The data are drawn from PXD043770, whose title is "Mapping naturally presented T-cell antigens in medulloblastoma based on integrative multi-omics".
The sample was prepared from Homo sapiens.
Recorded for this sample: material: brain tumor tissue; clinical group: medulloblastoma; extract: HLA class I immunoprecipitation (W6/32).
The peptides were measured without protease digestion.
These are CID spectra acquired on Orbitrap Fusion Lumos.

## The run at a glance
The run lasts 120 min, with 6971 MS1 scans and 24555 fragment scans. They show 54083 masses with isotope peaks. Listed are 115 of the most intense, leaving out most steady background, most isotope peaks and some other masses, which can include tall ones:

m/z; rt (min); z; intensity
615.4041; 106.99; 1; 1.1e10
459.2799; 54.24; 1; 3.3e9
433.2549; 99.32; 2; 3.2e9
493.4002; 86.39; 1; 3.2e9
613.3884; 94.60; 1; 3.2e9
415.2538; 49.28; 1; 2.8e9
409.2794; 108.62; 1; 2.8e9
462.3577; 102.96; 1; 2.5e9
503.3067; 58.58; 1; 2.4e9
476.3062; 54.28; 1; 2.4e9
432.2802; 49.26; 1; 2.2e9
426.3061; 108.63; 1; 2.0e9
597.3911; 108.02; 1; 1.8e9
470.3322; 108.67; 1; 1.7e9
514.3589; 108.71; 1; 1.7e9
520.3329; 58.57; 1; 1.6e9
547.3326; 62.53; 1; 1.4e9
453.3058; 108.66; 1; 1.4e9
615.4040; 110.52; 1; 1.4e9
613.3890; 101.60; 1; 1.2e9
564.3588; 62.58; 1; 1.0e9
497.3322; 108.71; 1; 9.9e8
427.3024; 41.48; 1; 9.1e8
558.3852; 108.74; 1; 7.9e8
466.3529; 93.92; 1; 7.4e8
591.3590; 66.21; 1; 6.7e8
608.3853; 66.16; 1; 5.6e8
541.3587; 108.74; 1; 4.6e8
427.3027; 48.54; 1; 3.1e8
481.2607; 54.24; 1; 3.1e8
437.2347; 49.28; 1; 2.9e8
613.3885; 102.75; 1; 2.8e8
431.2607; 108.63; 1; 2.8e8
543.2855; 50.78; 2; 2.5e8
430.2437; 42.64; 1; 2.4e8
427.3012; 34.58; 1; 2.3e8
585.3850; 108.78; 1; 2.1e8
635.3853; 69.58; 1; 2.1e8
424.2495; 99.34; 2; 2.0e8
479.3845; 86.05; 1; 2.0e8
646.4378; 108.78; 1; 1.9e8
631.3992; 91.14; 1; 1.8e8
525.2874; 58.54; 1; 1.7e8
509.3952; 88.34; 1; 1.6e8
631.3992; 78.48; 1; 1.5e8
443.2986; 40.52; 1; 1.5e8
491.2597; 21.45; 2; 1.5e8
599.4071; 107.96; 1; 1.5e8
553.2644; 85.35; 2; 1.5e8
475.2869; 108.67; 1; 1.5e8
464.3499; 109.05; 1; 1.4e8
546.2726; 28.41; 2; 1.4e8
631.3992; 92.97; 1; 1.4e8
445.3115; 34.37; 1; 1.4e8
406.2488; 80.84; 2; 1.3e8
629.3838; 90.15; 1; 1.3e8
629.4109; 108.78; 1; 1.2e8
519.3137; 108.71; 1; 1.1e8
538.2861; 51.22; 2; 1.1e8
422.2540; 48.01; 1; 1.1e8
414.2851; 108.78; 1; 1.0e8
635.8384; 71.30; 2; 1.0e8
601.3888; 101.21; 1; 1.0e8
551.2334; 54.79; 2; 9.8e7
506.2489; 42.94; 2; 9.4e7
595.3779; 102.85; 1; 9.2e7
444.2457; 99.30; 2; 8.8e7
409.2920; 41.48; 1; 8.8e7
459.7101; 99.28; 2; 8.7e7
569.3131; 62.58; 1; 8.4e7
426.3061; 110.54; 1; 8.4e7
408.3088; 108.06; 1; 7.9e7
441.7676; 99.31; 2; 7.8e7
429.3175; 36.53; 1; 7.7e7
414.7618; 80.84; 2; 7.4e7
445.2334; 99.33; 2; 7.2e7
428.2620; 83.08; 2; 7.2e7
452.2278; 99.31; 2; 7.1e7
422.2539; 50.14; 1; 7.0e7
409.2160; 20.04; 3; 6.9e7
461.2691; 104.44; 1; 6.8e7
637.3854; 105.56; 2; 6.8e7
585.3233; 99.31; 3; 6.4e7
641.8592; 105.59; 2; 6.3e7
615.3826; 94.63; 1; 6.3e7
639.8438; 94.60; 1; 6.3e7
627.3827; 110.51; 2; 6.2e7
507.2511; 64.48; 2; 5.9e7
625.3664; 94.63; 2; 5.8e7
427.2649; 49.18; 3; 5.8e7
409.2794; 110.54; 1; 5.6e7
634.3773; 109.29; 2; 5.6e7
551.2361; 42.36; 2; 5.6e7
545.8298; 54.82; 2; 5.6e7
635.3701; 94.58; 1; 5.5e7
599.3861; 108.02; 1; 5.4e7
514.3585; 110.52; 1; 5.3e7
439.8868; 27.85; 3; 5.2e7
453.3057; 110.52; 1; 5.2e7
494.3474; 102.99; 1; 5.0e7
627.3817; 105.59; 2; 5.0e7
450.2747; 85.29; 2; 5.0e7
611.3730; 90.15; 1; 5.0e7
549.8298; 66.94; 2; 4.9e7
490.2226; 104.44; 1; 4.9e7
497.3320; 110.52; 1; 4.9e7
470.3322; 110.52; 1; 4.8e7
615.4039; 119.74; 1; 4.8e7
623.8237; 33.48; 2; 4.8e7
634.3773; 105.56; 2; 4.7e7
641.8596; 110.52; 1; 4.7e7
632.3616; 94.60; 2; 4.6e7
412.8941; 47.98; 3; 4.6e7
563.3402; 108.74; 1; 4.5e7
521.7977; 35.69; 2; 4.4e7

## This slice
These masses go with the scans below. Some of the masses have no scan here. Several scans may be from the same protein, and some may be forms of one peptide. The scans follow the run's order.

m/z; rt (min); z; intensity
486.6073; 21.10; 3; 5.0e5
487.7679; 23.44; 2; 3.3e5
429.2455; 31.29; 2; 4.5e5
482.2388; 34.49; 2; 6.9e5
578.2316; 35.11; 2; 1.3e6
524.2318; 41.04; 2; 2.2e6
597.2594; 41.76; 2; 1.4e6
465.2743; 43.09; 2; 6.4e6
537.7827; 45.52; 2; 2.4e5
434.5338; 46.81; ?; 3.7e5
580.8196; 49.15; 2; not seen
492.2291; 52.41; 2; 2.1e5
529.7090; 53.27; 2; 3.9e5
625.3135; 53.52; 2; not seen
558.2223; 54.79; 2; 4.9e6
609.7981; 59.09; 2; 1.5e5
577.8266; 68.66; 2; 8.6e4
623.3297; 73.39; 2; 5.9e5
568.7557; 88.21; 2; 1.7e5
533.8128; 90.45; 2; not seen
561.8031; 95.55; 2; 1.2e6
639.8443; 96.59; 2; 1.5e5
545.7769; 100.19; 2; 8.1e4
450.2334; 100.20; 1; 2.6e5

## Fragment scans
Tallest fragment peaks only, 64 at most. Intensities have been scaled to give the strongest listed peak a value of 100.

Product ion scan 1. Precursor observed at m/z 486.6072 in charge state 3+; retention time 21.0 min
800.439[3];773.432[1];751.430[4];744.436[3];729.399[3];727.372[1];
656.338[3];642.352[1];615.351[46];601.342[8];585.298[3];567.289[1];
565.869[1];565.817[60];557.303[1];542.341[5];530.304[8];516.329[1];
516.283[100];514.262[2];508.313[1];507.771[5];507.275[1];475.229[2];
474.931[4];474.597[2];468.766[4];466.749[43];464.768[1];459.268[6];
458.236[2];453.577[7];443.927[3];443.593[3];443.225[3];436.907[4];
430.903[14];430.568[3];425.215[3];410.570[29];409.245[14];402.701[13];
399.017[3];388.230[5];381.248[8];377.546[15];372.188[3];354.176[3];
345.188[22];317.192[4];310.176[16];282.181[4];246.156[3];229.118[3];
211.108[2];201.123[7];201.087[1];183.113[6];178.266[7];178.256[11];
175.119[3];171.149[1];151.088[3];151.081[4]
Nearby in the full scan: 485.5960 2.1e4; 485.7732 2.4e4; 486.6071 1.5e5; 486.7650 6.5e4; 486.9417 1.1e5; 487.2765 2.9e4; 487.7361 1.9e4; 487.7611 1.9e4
Suggested sequence: EVVVVKDRETQR (high, 99%)
From: Cold-inducible RNA-binding protein (CIRBP, Q14011) (or a close relative)
Annotation: 516.283 -> y8(2+) | 565.817 -> y9(2+) | 615.351 -> y10(2+) | 466.749 -> y7(2+) | 410.570 -> y10(3+) | 345.188 -> y5(2+) | 310.176 -> b3-H2O | 377.546 -> y9(3+) | 409.245 -> b4-H2O | 402.701 -> y6(2+) | 201.123 -> a2 | 507.771 -> y8-NH3(2+) | 751.430 -> b7-H2O | 443.927 -> y11(3+) 13C | 443.593 -> y11(3+) | 229.118 -> b2 | 175.119 -> y1 | 211.108 -> b2-H2O | 458.236 -> y7-NH3(2+) | 508.313 -> b5-H2O | 557.303 -> y9-NH3(2+) | 642.352 -> b11(2+) | 507.275 -> y8-H2O(2+)

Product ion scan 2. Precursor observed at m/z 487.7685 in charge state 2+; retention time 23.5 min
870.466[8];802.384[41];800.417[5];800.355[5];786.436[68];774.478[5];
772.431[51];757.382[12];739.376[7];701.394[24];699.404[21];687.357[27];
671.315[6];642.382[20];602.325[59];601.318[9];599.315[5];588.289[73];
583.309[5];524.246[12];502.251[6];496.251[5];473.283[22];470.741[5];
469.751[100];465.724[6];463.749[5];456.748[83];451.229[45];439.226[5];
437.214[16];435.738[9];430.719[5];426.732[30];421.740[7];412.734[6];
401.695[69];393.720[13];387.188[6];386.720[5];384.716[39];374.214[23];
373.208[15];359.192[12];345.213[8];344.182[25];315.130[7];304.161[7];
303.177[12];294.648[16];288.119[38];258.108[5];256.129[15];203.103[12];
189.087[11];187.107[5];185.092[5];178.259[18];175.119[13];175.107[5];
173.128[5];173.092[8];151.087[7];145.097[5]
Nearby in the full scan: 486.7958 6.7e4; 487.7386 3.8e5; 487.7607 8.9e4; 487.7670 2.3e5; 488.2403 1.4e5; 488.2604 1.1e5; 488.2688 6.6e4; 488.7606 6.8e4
Suggested sequence: TTAVEVAQR (high, 99%)
From: SH3 domain-binding protein 4 (SH3BP4, Q9P0V3)
Annotation: 602.325 -> y5 | 772.431 -> y7 | 701.394 -> y6 | 374.214 -> y3 | 473.283 -> y4 | 373.208 -> b4 | 256.129 -> b3-H2O | 175.119 -> y1 | 303.177 -> y2 | 203.103 -> b2 | 601.318 -> b6 | 345.213 -> a4 | 502.251 -> b5 | 185.092 -> b2-H2O | 386.720 -> y7(2+) | 583.309 -> b6-H2O | 175.107 -> a2 | 800.417 -> b8
Likely interfering peptide: TADVHFER, 2+, precursor 487.74. Ions: 173.092 -> b2 | 288.119 -> b3 | 304.161 -> y2 | 387.188 -> b4 | 451.229 -> y3 | 524.246 -> b5 | 588.289 -> y4 | 671.315 -> b6 | 687.357 -> y5 | 800.355 -> b7 | 802.384 -> y6

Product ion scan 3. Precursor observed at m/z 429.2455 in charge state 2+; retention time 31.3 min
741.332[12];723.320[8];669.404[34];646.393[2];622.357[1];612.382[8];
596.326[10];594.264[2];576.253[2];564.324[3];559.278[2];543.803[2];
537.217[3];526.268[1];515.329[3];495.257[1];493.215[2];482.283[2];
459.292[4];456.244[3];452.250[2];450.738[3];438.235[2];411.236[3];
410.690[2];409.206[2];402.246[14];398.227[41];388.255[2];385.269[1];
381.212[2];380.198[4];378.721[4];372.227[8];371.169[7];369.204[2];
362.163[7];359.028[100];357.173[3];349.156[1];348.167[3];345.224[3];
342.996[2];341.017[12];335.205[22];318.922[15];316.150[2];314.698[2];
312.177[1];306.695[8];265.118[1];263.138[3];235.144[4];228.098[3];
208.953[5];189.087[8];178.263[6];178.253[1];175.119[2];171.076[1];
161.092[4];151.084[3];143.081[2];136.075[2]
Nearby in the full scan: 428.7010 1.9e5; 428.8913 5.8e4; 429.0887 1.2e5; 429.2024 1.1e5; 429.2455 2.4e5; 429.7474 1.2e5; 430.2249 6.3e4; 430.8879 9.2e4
Suggested sequence: TSGPIGGLR (high, 99%)
From: Nucleosome-remodeling factor subunit BPTF (BPTF, Q12830)
Annotation: 669.404 -> y7 | 335.205 -> y7(2+) | 402.246 -> y4 | 612.382 -> y6 | 189.087 -> b2 | 306.695 -> y6(2+) | 161.092 -> a2 | 378.721 -> y8(2+) | 345.224 -> y3 | 515.329 -> y5 | 456.244 -> b5 | 228.098 -> b3-H2O | 175.119 -> y1 | 438.235 -> b5-H2O | 171.076 -> b2-H2O | 495.257 -> b6-H2O

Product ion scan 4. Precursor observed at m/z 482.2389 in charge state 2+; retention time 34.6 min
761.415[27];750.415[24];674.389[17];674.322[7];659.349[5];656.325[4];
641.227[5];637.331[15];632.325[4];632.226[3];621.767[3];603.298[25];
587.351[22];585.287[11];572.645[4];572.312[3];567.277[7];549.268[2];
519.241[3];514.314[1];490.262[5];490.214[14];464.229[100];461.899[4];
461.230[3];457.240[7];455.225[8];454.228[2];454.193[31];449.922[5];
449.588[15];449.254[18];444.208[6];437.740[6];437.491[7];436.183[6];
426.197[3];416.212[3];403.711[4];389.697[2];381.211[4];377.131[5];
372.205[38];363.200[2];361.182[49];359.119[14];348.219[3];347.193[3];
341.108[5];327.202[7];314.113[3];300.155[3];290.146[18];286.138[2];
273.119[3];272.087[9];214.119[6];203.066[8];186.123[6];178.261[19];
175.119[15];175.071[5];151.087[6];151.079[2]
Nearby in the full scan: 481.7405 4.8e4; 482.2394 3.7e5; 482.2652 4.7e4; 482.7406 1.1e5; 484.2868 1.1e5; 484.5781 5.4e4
Suggested sequence: DSSSILADR (high, 99%)
From: Protein transport protein Sec23B (SEC23B, Q15437) (or a close relative)
Annotation: 361.182 -> y3 | 372.205 -> y7-H2O(2+) | 761.415 -> y7 | 603.298 -> b6 | 587.351 -> y5 | 290.146 -> y2 | 674.389 -> y6 | 175.119 -> y1 | 490.214 -> b5 | 359.119 -> b4-H2O | 585.287 -> b6-H2O | 272.087 -> b3-H2O | 203.066 -> b2 | 457.240 -> y4-NH3 | 377.131 -> b4 | 175.071 -> a2 | 656.325 -> b7-H2O | 381.211 -> y7(2+) | 416.212 -> y8-NH3(2+) | 273.119 -> y2-NH3 | 300.155 -> internal LAD

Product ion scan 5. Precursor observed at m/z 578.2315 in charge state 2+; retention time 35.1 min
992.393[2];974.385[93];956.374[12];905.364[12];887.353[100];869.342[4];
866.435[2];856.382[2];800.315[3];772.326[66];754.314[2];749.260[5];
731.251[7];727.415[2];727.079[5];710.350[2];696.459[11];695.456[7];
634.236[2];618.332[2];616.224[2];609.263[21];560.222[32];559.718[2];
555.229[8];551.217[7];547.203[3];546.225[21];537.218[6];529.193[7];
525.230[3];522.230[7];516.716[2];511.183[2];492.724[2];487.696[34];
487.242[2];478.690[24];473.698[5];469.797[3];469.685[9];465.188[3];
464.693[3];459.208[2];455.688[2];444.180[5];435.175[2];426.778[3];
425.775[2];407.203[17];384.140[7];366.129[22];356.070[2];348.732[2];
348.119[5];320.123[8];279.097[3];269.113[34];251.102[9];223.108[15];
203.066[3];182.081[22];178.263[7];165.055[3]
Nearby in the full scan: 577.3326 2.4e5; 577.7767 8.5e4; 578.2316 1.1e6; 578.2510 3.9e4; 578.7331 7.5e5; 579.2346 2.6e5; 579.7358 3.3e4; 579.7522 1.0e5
Suggested sequence: SYRDSYDSY (high, 99%)
From: Cold-inducible RNA-binding protein (CIRBP, Q14011)
Annotation: 887.353 -> b7 | 974.385 -> b8 | 772.326 -> b6 | 487.696 -> b8(2+) | 269.113 -> y2 | 478.690 -> b8-H2O(2+) | 366.129 -> y3-H2O | 182.081 -> y1 | 609.263 -> b5 | 407.203 -> b3 | 223.108 -> a2 | 956.374 -> b8-H2O | 905.364 -> y7 | 251.102 -> b2 | 522.230 -> b4 | 529.193 -> y4-H2O | 731.251 -> y6-H2O | 384.140 -> y3 | 444.180 -> b7(2+) | 749.260 -> y6 | 869.342 -> b7-H2O | 279.097 -> internal YD | 203.066 -> internal DS | 547.203 -> y4 | 754.314 -> b6-H2O | 616.224 -> y5-H2O | 634.236 -> y5 | 435.175 -> b7-H2O(2+)

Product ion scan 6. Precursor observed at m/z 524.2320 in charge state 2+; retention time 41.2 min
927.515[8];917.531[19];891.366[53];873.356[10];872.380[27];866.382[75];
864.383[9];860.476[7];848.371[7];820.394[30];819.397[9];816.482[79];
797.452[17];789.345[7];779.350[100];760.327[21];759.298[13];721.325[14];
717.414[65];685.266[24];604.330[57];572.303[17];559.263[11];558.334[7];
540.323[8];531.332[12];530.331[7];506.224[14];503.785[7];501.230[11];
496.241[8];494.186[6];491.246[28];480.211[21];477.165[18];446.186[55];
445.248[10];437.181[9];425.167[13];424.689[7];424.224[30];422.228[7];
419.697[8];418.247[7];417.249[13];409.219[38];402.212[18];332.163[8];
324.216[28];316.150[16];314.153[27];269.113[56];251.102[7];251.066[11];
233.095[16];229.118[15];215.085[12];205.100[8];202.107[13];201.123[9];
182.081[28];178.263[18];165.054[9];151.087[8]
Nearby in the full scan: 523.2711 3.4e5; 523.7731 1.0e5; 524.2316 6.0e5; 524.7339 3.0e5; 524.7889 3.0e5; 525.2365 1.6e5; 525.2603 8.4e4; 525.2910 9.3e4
Suggested sequence: GVMDRGYSY (high, 99%)
From: Proteasome subunit beta type-5 (PSMB5, P28074)
Annotation: 779.350 -> b7 | 866.382 -> b8 | 269.113 -> y2 | 446.186 -> y7(2+) | 891.366 -> y7 | 182.081 -> y1 | 760.327 -> y6 | 559.263 -> b5 | 873.356 -> y7-H2O | 437.181 -> y7-H2O(2+) | 424.689 -> b8-H2O(2+) | 251.102 -> y2-H2O | 848.371 -> b8-H2O

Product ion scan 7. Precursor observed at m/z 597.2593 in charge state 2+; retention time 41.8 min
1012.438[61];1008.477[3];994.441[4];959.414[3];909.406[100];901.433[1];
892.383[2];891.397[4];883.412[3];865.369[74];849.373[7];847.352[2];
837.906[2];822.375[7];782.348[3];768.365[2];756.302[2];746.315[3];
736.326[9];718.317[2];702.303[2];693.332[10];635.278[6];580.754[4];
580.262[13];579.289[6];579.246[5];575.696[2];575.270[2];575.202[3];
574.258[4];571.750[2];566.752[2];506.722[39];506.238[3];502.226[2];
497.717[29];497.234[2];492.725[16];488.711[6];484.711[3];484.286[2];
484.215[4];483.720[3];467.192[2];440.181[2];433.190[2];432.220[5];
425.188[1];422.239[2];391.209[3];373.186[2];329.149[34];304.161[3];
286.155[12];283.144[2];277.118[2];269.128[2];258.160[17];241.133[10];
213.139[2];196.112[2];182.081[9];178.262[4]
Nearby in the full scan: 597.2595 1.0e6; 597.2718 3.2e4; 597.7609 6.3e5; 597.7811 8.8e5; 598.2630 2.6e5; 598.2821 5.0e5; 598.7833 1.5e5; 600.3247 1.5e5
Suggested sequence: YARDETEFY (high, 99%)
From: Large ribosomal subunit protein eL33 (RPL35A, P18077)
Annotation: 865.369 -> b7 | 1012.438 -> b8 | 506.722 -> b8(2+) | 329.149 -> y2 | 497.717 -> b8-H2O(2+) | 736.326 -> b6 | 182.081 -> y1 | 635.278 -> b5 | 506.238 -> b4 | 959.414 -> y7 | 391.209 -> b3 | 440.181 -> y3-H2O | 718.317 -> b6-H2O | 502.226 -> internal RDET | 433.190 -> b7(2+) | 847.352 -> b7-H2O | 277.118 -> internal EF

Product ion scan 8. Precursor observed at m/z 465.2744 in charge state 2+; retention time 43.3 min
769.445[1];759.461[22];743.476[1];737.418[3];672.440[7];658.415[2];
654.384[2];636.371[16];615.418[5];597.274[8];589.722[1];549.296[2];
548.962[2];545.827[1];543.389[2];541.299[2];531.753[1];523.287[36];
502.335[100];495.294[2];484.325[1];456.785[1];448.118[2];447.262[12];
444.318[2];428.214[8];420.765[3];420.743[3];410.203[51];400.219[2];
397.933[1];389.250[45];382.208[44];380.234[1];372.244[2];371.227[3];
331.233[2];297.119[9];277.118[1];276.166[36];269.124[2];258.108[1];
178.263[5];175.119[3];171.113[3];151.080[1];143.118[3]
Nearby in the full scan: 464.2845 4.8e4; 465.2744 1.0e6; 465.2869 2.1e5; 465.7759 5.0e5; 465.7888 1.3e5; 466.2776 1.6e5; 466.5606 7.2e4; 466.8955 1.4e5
Suggested sequence: EGAGILLTR (high, 99%)
From: Mitochondrial import inner membrane translocase subunit Tim17-A (TIMM17A, Q99595)
Annotation: 502.335 -> y4 | 410.203 -> b5-H2O | 389.250 -> y3 | 276.166 -> y2 | 523.287 -> b6-H2O | 636.371 -> b7-H2O | 297.119 -> b4-H2O | 428.214 -> b5 | 672.440 -> y6 | 615.418 -> y5 | 175.119 -> y1 | 143.118 -> internal GI-CO | 171.113 -> internal GI | 737.418 -> b8-H2O | 541.299 -> b6 | 654.384 -> b7 | 400.219 -> a5 | 372.244 -> y7(2+) | 484.325 -> y4-H2O | 743.476 -> y7 | 258.108 -> b3

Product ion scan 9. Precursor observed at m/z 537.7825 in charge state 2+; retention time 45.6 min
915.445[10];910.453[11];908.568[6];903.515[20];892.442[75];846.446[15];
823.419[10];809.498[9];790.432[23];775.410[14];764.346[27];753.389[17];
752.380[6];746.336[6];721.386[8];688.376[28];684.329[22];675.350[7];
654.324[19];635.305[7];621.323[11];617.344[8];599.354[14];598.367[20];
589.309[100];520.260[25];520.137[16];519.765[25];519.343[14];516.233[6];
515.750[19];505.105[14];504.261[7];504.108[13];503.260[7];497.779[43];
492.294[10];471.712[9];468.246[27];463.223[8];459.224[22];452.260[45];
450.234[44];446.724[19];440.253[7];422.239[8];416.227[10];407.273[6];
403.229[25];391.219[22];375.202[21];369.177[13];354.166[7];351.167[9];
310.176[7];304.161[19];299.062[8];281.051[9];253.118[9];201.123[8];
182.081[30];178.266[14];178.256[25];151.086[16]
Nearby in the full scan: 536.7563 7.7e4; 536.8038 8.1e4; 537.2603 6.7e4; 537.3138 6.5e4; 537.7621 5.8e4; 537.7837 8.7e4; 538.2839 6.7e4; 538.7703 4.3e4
Suggested sequence: EVASVWVER (high, 99%)
From: Protein SAAL1 (SAAL1, Q96ER3)
Annotation: 589.309 -> y4 | 688.376 -> y5 | 468.246 -> b5-H2O | 403.229 -> y3 | 654.324 -> b6-H2O | 304.161 -> y2 | 753.389 -> b7-H2O | 846.446 -> y7 | 775.410 -> y6 | 369.177 -> b4-H2O | 201.123 -> a2
Likely interfering peptide: KEISYTTSF, 2+, precursor 538.27. Ions: 253.118 -> y2 | 354.166 -> y3 | 621.323 -> b5 | 823.419 -> b7 | 910.453 -> b8

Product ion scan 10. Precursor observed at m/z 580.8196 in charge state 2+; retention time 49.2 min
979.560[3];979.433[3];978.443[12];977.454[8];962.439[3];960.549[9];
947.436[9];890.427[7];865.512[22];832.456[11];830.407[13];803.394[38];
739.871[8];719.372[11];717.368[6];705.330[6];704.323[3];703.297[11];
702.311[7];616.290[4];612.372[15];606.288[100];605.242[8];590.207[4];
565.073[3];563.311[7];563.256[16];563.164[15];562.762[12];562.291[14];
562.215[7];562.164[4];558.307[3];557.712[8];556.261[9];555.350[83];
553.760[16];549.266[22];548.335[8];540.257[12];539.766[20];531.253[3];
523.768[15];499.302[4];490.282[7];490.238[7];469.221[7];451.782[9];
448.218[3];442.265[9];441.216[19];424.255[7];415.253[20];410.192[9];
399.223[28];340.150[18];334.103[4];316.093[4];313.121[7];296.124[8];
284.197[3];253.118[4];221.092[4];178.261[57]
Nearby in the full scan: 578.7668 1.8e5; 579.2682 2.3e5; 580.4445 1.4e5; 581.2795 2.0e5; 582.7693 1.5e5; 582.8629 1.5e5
Suggested sequence: AEKLLGPGVNY (high, 99%)
From: Signal transducer and activator of transcription 3 (STAT3, P40763)
Annotation: 606.288 -> y6 | 555.350 -> b5 | 549.266 -> y5 | 865.512 -> b9 | 612.372 -> b6 | 832.456 -> y8 | 719.372 -> y7 | 960.549 -> y9 | 442.265 -> b4 | 296.124 -> y2 | 490.282 -> b10(2+) | 424.255 -> b4-H2O | 979.560 -> b10 | 284.197 -> internal LLG

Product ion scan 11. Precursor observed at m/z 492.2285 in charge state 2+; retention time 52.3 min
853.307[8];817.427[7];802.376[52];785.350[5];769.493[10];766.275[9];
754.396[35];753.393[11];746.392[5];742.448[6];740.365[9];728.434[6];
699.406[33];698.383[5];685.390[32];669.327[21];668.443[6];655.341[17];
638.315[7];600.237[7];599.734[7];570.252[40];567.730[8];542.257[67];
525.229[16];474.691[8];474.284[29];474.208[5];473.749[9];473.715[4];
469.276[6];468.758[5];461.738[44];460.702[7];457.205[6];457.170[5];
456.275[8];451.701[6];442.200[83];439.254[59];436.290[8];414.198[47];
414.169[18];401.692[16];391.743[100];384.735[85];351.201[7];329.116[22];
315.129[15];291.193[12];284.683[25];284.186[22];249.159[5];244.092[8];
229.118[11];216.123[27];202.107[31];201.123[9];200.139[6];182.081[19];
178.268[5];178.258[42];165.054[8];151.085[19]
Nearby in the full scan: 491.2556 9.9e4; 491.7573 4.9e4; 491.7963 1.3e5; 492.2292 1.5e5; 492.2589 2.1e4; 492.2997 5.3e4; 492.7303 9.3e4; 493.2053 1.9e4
Suggested sequence: NEAVGALM[+15.9949]Y (high, 99%)
From: C-terminal-binding protein 1 (CTBP1, Q13363)
Annotation: 442.200 -> y3 | 542.257 -> b6 | 802.376 -> b8 | 414.198 -> b4 | 329.116 -> y2 | 669.327 -> y6 | 182.081 -> y1 | 655.341 -> b7 | 525.229 -> b6-NH3 | 315.129 -> b3 | 740.365 -> y7 | 244.092 -> b2 | 638.315 -> b7-NH3 | 785.350 -> b8-NH3

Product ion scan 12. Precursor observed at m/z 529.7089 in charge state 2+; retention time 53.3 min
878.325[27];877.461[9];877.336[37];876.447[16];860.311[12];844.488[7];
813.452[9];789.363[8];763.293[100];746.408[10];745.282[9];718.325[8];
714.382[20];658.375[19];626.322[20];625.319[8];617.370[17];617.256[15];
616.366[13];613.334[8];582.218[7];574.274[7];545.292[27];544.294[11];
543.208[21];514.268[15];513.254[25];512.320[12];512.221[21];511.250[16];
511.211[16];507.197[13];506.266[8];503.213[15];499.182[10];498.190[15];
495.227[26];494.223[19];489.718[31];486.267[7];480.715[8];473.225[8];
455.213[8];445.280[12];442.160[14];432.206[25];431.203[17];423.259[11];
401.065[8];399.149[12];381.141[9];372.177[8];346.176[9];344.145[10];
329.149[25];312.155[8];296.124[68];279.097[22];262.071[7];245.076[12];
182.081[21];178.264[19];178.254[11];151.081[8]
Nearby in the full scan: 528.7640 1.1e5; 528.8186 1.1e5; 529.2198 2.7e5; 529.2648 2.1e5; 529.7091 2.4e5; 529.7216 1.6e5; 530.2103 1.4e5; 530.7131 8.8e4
Suggested sequence: YDYTGYNY (high, 98%)
From: Heterogeneous nuclear ribonucleoprotein D-like (HNRNPDL, O14979)
Annotation: 763.293 -> b6 | 296.124 -> y2 | 877.336 -> b7 | 878.325 -> y7-NH3 | 279.097 -> b2 | 182.081 -> y1 | 543.208 -> b4 | 617.256 -> y5 | 442.160 -> b3 | 860.311 -> b7-NH3 | 499.182 -> y4-NH3 | 745.282 -> b6-H2O | 582.218 -> b5-H2O

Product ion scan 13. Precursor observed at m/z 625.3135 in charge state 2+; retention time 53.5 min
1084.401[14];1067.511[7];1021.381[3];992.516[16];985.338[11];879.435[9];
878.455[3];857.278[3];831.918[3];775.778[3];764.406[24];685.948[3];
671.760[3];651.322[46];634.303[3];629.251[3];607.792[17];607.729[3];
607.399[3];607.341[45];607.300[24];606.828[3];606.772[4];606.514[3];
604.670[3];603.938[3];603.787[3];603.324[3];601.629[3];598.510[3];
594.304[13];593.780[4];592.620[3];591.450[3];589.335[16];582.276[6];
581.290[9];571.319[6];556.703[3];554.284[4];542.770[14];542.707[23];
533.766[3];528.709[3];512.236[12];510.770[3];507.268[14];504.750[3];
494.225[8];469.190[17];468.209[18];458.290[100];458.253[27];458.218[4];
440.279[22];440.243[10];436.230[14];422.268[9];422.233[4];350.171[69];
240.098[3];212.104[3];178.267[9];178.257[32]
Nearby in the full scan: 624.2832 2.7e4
Suggested sequence: QELDLGSAGGRF (high, 99%)
From: Probable RNA-binding protein 23 (RBM23, Q86U06)
Annotation: 651.322 -> y7 | 764.406 -> y8 | 468.209 -> b4-H2O | 469.190 -> b4-NH3 | 992.516 -> y10 | 542.770 -> b11(2+) | 436.230 -> y4 | 507.268 -> y5 | 594.304 -> y6 | 581.290 -> b5-H2O | 879.435 -> y9 | 1067.511 -> b11-NH3 | 582.276 -> b5-NH3 | 533.766 -> b11-H2O(2+) | 240.098 -> b2-H2O

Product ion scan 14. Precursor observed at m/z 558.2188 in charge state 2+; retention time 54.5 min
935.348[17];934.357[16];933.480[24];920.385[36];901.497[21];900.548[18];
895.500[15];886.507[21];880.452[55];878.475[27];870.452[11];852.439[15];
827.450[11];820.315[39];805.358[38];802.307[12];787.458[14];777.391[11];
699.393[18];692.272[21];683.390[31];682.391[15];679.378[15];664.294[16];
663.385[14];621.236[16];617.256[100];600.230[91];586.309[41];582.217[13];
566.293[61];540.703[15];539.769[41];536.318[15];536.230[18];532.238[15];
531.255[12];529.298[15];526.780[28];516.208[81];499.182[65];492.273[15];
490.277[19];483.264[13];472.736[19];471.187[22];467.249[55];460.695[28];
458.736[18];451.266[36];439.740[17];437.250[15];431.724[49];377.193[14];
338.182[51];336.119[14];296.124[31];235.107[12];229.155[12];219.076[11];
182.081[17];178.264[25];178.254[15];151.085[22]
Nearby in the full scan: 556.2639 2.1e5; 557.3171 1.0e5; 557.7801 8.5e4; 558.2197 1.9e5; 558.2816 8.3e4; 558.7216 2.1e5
Compared with scan 12, the neutral mass is about 57.02 Da heavier. The peaks in common include scan 12's y1, y2 and y5. Shifted by that mass: scan 12's b2 to 336.119 (b3 here), b3 to 499.182 (b4 here), b4 to 600.230 (b5 here), b6 to 820.315 (b7 here), b7 to 934.357 (b8 here).
Suggested sequence: GYDYTGYNY (high, 99%)
From: Heterogeneous nuclear ribonucleoprotein D-like (HNRNPDL, O14979)
Annotation: 617.256 -> y5 | 600.230 -> b5 | 516.208 -> y4 | 499.182 -> b4 | 820.315 -> b7 | 296.124 -> y2 | 471.187 -> a4 | 182.081 -> y1 | 934.357 -> b8 | 336.119 -> b3 | 582.217 -> b5-H2O | 802.307 -> b7-H2O

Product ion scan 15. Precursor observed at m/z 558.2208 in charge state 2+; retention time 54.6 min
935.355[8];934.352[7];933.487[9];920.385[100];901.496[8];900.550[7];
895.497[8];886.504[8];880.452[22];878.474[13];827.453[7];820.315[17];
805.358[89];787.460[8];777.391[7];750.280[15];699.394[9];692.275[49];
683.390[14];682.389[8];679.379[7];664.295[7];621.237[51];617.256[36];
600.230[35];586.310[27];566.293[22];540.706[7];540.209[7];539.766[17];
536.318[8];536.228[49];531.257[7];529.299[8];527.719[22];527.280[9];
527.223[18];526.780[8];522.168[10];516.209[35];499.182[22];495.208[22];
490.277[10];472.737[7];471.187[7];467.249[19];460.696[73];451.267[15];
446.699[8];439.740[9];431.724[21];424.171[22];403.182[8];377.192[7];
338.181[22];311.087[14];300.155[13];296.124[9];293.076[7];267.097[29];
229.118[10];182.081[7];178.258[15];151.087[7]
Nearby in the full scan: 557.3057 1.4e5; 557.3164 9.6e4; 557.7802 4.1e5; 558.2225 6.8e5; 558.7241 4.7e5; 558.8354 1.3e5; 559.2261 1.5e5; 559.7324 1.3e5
Same precursor as scan 14 and at about the same time. The peaks in common include scan 14's b4, b5, b7, b8, y1, y2, y4 and y5.
Suggested sequence: GYDYTGYNY (fairly high, 90%)
From: Heterogeneous nuclear ribonucleoprotein D-like (HNRNPDL, O14979)
Annotation: 617.256 -> y5 | 516.209 -> y4 | 600.230 -> b5 | 499.182 -> b4 | 820.315 -> b7 | 296.124 -> y2 | 182.081 -> y1 | 471.187 -> a4 | 934.352 -> b8

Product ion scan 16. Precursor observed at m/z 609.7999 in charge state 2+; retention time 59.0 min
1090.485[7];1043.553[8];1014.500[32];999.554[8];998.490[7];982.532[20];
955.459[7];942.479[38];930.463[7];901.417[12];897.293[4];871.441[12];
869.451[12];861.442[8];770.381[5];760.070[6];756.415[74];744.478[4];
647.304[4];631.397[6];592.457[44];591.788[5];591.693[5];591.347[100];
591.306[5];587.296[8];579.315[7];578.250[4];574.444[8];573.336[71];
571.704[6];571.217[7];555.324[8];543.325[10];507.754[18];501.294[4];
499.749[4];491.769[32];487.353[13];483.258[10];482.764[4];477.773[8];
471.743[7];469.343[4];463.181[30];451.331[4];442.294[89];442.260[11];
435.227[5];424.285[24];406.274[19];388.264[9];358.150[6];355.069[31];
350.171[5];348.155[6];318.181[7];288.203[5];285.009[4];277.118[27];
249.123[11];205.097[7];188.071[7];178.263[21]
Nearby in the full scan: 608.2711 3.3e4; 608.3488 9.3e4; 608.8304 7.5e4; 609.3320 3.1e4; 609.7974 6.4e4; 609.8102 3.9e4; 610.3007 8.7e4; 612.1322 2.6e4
Suggested sequence: FEADPRGQLW (high, 99%)
From: UMP-CMP kinase 2, mitochondrial (CMPK2, Q5EBM0)
Annotation: 756.415 -> y6 | 942.479 -> y8 | 1014.500 -> b9 | 463.181 -> b4 | 277.118 -> b2 | 507.754 -> b9(2+) | 901.417 -> b8 | 871.441 -> y7 | 249.123 -> a2 | 471.743 -> y8(2+) | 318.181 -> y2 | 205.097 -> y1 | 348.155 -> b3

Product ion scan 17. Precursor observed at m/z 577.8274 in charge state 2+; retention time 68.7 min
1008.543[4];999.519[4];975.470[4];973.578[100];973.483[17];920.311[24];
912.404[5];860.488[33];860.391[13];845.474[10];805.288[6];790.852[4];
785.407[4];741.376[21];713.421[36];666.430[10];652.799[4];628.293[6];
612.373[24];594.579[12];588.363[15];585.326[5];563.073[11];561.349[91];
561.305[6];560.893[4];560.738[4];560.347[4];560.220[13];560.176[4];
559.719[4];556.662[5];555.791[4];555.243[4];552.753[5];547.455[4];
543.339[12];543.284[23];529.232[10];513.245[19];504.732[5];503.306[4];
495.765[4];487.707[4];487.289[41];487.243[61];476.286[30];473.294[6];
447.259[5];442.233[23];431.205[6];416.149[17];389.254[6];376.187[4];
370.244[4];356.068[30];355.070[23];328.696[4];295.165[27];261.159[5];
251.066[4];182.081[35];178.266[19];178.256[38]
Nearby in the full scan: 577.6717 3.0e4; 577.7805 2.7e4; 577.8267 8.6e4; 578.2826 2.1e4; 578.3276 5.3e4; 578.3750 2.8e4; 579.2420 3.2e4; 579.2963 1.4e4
Suggested sequence: KLQELTFLY (high, 99%)
From: Kinesin heavy chain isoform 5A (KIF5A, Q12840)
Annotation: 973.578 -> b8 | 487.289 -> b8(2+) | 713.421 -> b6 | 182.081 -> y1 | 860.488 -> b7 | 295.165 -> y2 | 612.373 -> b5 | 543.284 -> y4 | 442.233 -> y3 | 370.244 -> b3 | 1008.543 -> y8-H2O | 785.407 -> y6

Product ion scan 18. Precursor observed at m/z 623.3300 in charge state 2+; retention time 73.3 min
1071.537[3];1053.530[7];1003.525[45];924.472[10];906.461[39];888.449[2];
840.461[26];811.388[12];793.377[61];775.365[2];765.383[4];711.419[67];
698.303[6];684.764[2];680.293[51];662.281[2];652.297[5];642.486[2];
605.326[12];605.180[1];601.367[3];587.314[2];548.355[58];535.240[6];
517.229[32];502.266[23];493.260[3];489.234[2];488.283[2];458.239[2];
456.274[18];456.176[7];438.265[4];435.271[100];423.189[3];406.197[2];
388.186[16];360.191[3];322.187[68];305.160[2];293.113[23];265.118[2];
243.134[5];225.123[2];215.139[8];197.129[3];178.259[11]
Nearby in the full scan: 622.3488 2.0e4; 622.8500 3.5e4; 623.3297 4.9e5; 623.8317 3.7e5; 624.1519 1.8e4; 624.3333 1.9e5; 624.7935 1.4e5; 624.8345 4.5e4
Suggested sequence: EIYEYIIFR (high, 99%)
From: Protein LSM14 homolog B (LSM14B, Q9BX40)
Annotation: 435.271 -> y3 | 322.187 -> y2 | 711.419 -> y5 | 793.377 -> b6-H2O | 548.355 -> y4 | 680.293 -> b5-H2O | 1003.525 -> y7 | 906.461 -> b7-H2O | 517.229 -> b4-H2O | 840.461 -> y6 | 502.266 -> y7(2+) | 293.113 -> internal YE | 388.186 -> b3-H2O | 811.388 -> b6 | 924.472 -> b7 | 215.139 -> a2 | 456.176 -> internal YEY | 1053.530 -> b8-H2O | 698.303 -> b5 | 535.240 -> b4 | 243.134 -> b2 | 1071.537 -> b8 | 493.260 -> y7-H2O(2+) | 225.123 -> b2-H2O | 406.197 -> b3 | 305.160 -> y2-NH3 | 265.118 -> internal YE-CO

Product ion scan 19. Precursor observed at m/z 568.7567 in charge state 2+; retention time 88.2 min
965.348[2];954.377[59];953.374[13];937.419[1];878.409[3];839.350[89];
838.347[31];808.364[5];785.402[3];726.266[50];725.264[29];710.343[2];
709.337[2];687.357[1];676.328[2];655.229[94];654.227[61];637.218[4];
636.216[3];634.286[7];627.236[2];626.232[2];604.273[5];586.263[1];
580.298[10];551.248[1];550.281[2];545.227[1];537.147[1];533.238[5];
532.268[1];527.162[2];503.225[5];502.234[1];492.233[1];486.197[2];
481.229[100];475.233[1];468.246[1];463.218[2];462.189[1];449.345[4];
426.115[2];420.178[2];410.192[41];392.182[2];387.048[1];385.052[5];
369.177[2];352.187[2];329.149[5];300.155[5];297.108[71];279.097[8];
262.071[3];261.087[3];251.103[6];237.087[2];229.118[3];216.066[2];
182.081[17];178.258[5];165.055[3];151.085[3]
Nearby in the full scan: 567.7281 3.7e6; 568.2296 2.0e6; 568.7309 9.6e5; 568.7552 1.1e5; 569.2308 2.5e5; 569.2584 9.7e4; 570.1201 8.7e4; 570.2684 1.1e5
Suggested sequence: GSNPFTGFFY (fairly high, 90%)
From: Rab3 GTPase-activating protein non-catalytic subunit (RAB3GAP2, Q9H2M9)
Annotation: 182.081 -> y1 | 634.286 -> y5 | 329.149 -> y2 | 808.364 -> b8 | 503.225 -> b5 | 533.238 -> y4 | 604.273 -> b6 | 878.409 -> y7 | 486.197 -> b5-NH3 | 475.233 -> a5 | 586.263 -> b6-H2O | 937.419 -> b9-H2O

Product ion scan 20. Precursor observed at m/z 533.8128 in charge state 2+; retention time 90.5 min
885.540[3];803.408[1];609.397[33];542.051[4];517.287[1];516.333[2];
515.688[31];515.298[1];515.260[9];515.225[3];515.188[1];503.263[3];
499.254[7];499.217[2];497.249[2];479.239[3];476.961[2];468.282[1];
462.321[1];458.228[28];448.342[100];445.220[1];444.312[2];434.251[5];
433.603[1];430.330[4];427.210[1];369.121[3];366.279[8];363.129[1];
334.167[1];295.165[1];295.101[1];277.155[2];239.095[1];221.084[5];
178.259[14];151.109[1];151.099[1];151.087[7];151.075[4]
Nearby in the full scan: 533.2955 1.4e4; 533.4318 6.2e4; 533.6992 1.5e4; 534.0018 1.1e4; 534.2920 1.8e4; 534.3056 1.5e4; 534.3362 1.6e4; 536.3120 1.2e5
Suggested sequence: LVSPLVYLY (fairly high, 90%)
From: Signal transducer and activator of transcription 3 (STAT3, P40763)
Annotation: 609.397 -> b6 | 458.228 -> y3 | 885.540 -> b8 | 277.155 -> y2-H2O | 295.165 -> y2

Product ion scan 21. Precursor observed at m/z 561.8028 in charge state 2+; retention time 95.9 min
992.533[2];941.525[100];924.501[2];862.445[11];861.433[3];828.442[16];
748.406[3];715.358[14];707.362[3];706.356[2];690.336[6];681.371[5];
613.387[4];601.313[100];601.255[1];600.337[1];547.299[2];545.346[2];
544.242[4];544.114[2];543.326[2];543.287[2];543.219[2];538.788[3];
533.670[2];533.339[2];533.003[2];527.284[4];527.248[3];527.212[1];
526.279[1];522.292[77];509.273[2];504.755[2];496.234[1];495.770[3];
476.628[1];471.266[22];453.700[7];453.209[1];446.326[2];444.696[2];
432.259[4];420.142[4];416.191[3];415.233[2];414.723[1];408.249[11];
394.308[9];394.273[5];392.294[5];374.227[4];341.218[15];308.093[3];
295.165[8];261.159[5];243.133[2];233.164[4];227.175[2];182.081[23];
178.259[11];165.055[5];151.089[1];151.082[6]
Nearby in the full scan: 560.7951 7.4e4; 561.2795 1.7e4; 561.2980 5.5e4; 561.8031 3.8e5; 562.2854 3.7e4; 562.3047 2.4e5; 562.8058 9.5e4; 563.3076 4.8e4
Suggested sequence: FLPGWNLIY (high, 99%)
From: ATP-dependent RNA helicase A (DHX9, Q08211)
Annotation: 941.525 -> b8 | 601.313 -> b5 | 522.292 -> y4 | 182.081 -> y1 | 828.442 -> b7 | 341.218 -> internal NLI | 715.358 -> b6 | 862.445 -> y7 | 408.249 -> y3 | 295.165 -> y2 | 261.159 -> b2 | 681.371 -> internal PGWNLI | 233.164 -> a2 | 415.233 -> b4 | 924.501 -> b8-NH3 | 227.175 -> internal LI

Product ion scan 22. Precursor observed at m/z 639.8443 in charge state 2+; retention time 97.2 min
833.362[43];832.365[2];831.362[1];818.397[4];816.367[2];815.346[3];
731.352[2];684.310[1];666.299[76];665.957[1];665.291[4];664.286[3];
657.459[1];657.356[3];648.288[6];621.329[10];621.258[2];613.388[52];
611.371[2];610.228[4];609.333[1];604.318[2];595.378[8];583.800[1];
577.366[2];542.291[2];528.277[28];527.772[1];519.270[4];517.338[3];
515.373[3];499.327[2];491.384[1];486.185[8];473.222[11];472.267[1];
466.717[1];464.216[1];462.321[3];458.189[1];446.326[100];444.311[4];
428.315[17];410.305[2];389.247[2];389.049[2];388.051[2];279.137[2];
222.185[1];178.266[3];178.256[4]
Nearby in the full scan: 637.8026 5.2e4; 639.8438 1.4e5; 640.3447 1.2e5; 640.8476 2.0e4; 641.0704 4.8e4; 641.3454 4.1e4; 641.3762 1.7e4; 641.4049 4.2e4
Suggested sequence: none found

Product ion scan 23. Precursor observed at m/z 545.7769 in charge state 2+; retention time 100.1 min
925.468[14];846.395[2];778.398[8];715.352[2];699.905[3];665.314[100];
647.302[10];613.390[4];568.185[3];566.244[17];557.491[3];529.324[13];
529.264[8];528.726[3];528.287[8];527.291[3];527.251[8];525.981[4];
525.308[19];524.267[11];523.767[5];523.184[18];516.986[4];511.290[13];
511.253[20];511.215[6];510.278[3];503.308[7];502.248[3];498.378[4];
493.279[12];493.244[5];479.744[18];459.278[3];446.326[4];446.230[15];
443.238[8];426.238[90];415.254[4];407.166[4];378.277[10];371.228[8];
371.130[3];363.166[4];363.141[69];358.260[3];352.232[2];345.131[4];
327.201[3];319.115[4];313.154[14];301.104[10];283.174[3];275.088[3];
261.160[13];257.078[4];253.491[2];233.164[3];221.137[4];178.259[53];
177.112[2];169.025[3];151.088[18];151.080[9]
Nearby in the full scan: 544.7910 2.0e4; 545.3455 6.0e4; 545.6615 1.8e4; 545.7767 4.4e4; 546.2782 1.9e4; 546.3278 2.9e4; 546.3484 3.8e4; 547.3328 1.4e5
Suggested sequence: SYSDLVLFF (high, 98%)
From: Midasin (MDN1, Q9NU22)
Annotation: 665.314 -> b6 | 426.238 -> y3 | 525.308 -> y4 | 566.244 -> b5 | 313.154 -> y2 | 925.468 -> b8 | 647.302 -> b6-H2O | 778.398 -> b7

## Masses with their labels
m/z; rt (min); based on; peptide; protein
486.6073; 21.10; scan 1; EVVVVKDRETQR; CIRBP (or a close relative)
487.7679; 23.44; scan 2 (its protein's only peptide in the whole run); TTAVEVAQR; SH3BP4 (rests on one peptide)
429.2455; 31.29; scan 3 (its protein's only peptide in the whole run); TSGPIGGLR; BPTF (rests on one peptide)
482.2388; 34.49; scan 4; DSSSILADR; SEC23B (or a close relative)
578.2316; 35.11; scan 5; SYRDSYDSY; CIRBP
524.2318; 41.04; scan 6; GVMDRGYSY; PSMB5
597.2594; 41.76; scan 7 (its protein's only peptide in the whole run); YARDETEFY; RPL35A (rests on one peptide)
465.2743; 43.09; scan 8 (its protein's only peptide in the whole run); EGAGILLTR; TIMM17A (rests on one peptide)
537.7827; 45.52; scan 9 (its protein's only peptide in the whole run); EVASVWVER; SAAL1 (rests on one peptide)
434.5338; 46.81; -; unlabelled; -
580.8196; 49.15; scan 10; AEKLLGPGVNY; STAT3
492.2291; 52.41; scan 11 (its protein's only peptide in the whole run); NEAVGALM[+15.9949]Y; CTBP1 (rests on one peptide)
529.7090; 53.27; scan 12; YDYTGYNY; HNRNPDL
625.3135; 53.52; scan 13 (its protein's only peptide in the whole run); QELDLGSAGGRF; RBM23 (rests on one peptide)
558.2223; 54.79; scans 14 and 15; GYDYTGYNY; HNRNPDL
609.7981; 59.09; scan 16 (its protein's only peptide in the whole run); FEADPRGQLW; CMPK2 (rests on one peptide)
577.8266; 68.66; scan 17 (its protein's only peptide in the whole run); KLQELTFLY; KIF5A (rests on one peptide)
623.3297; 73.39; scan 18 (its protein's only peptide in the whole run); EIYEYIIFR; LSM14B (rests on one peptide)
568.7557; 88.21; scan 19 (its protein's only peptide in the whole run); GSNPFTGFFY; RAB3GAP2 (rests on one peptide)
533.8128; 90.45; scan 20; LVSPLVYLY; STAT3
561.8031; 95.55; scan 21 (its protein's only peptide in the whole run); FLPGWNLIY; DHX9 (rests on one peptide)
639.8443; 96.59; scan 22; unlabelled; -
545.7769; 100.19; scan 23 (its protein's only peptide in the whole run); SYSDLVLFF; MDN1 (rests on one peptide)
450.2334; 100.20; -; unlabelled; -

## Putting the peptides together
- Scans 1 and 5: 2 peptides of Cold-inducible RNA-binding protein (CIRBP, Q14011). These scans cover residues 34-45 and 159-167 of its 172 residues. 1 of the peptides could also come from a close relative.
- Scans 10 and 20: 2 peptides of Signal transducer and activator of transcription 3 (STAT3, P40763). These scans cover residues 529-539 and 666-674 of its 770 residues.
- Scans 12, 14 and 15: 2 peptides of Heterogeneous nuclear ribonucleoprotein D-like (HNRNPDL, O14979). These scans cover residues 376-384 of its 420 residues.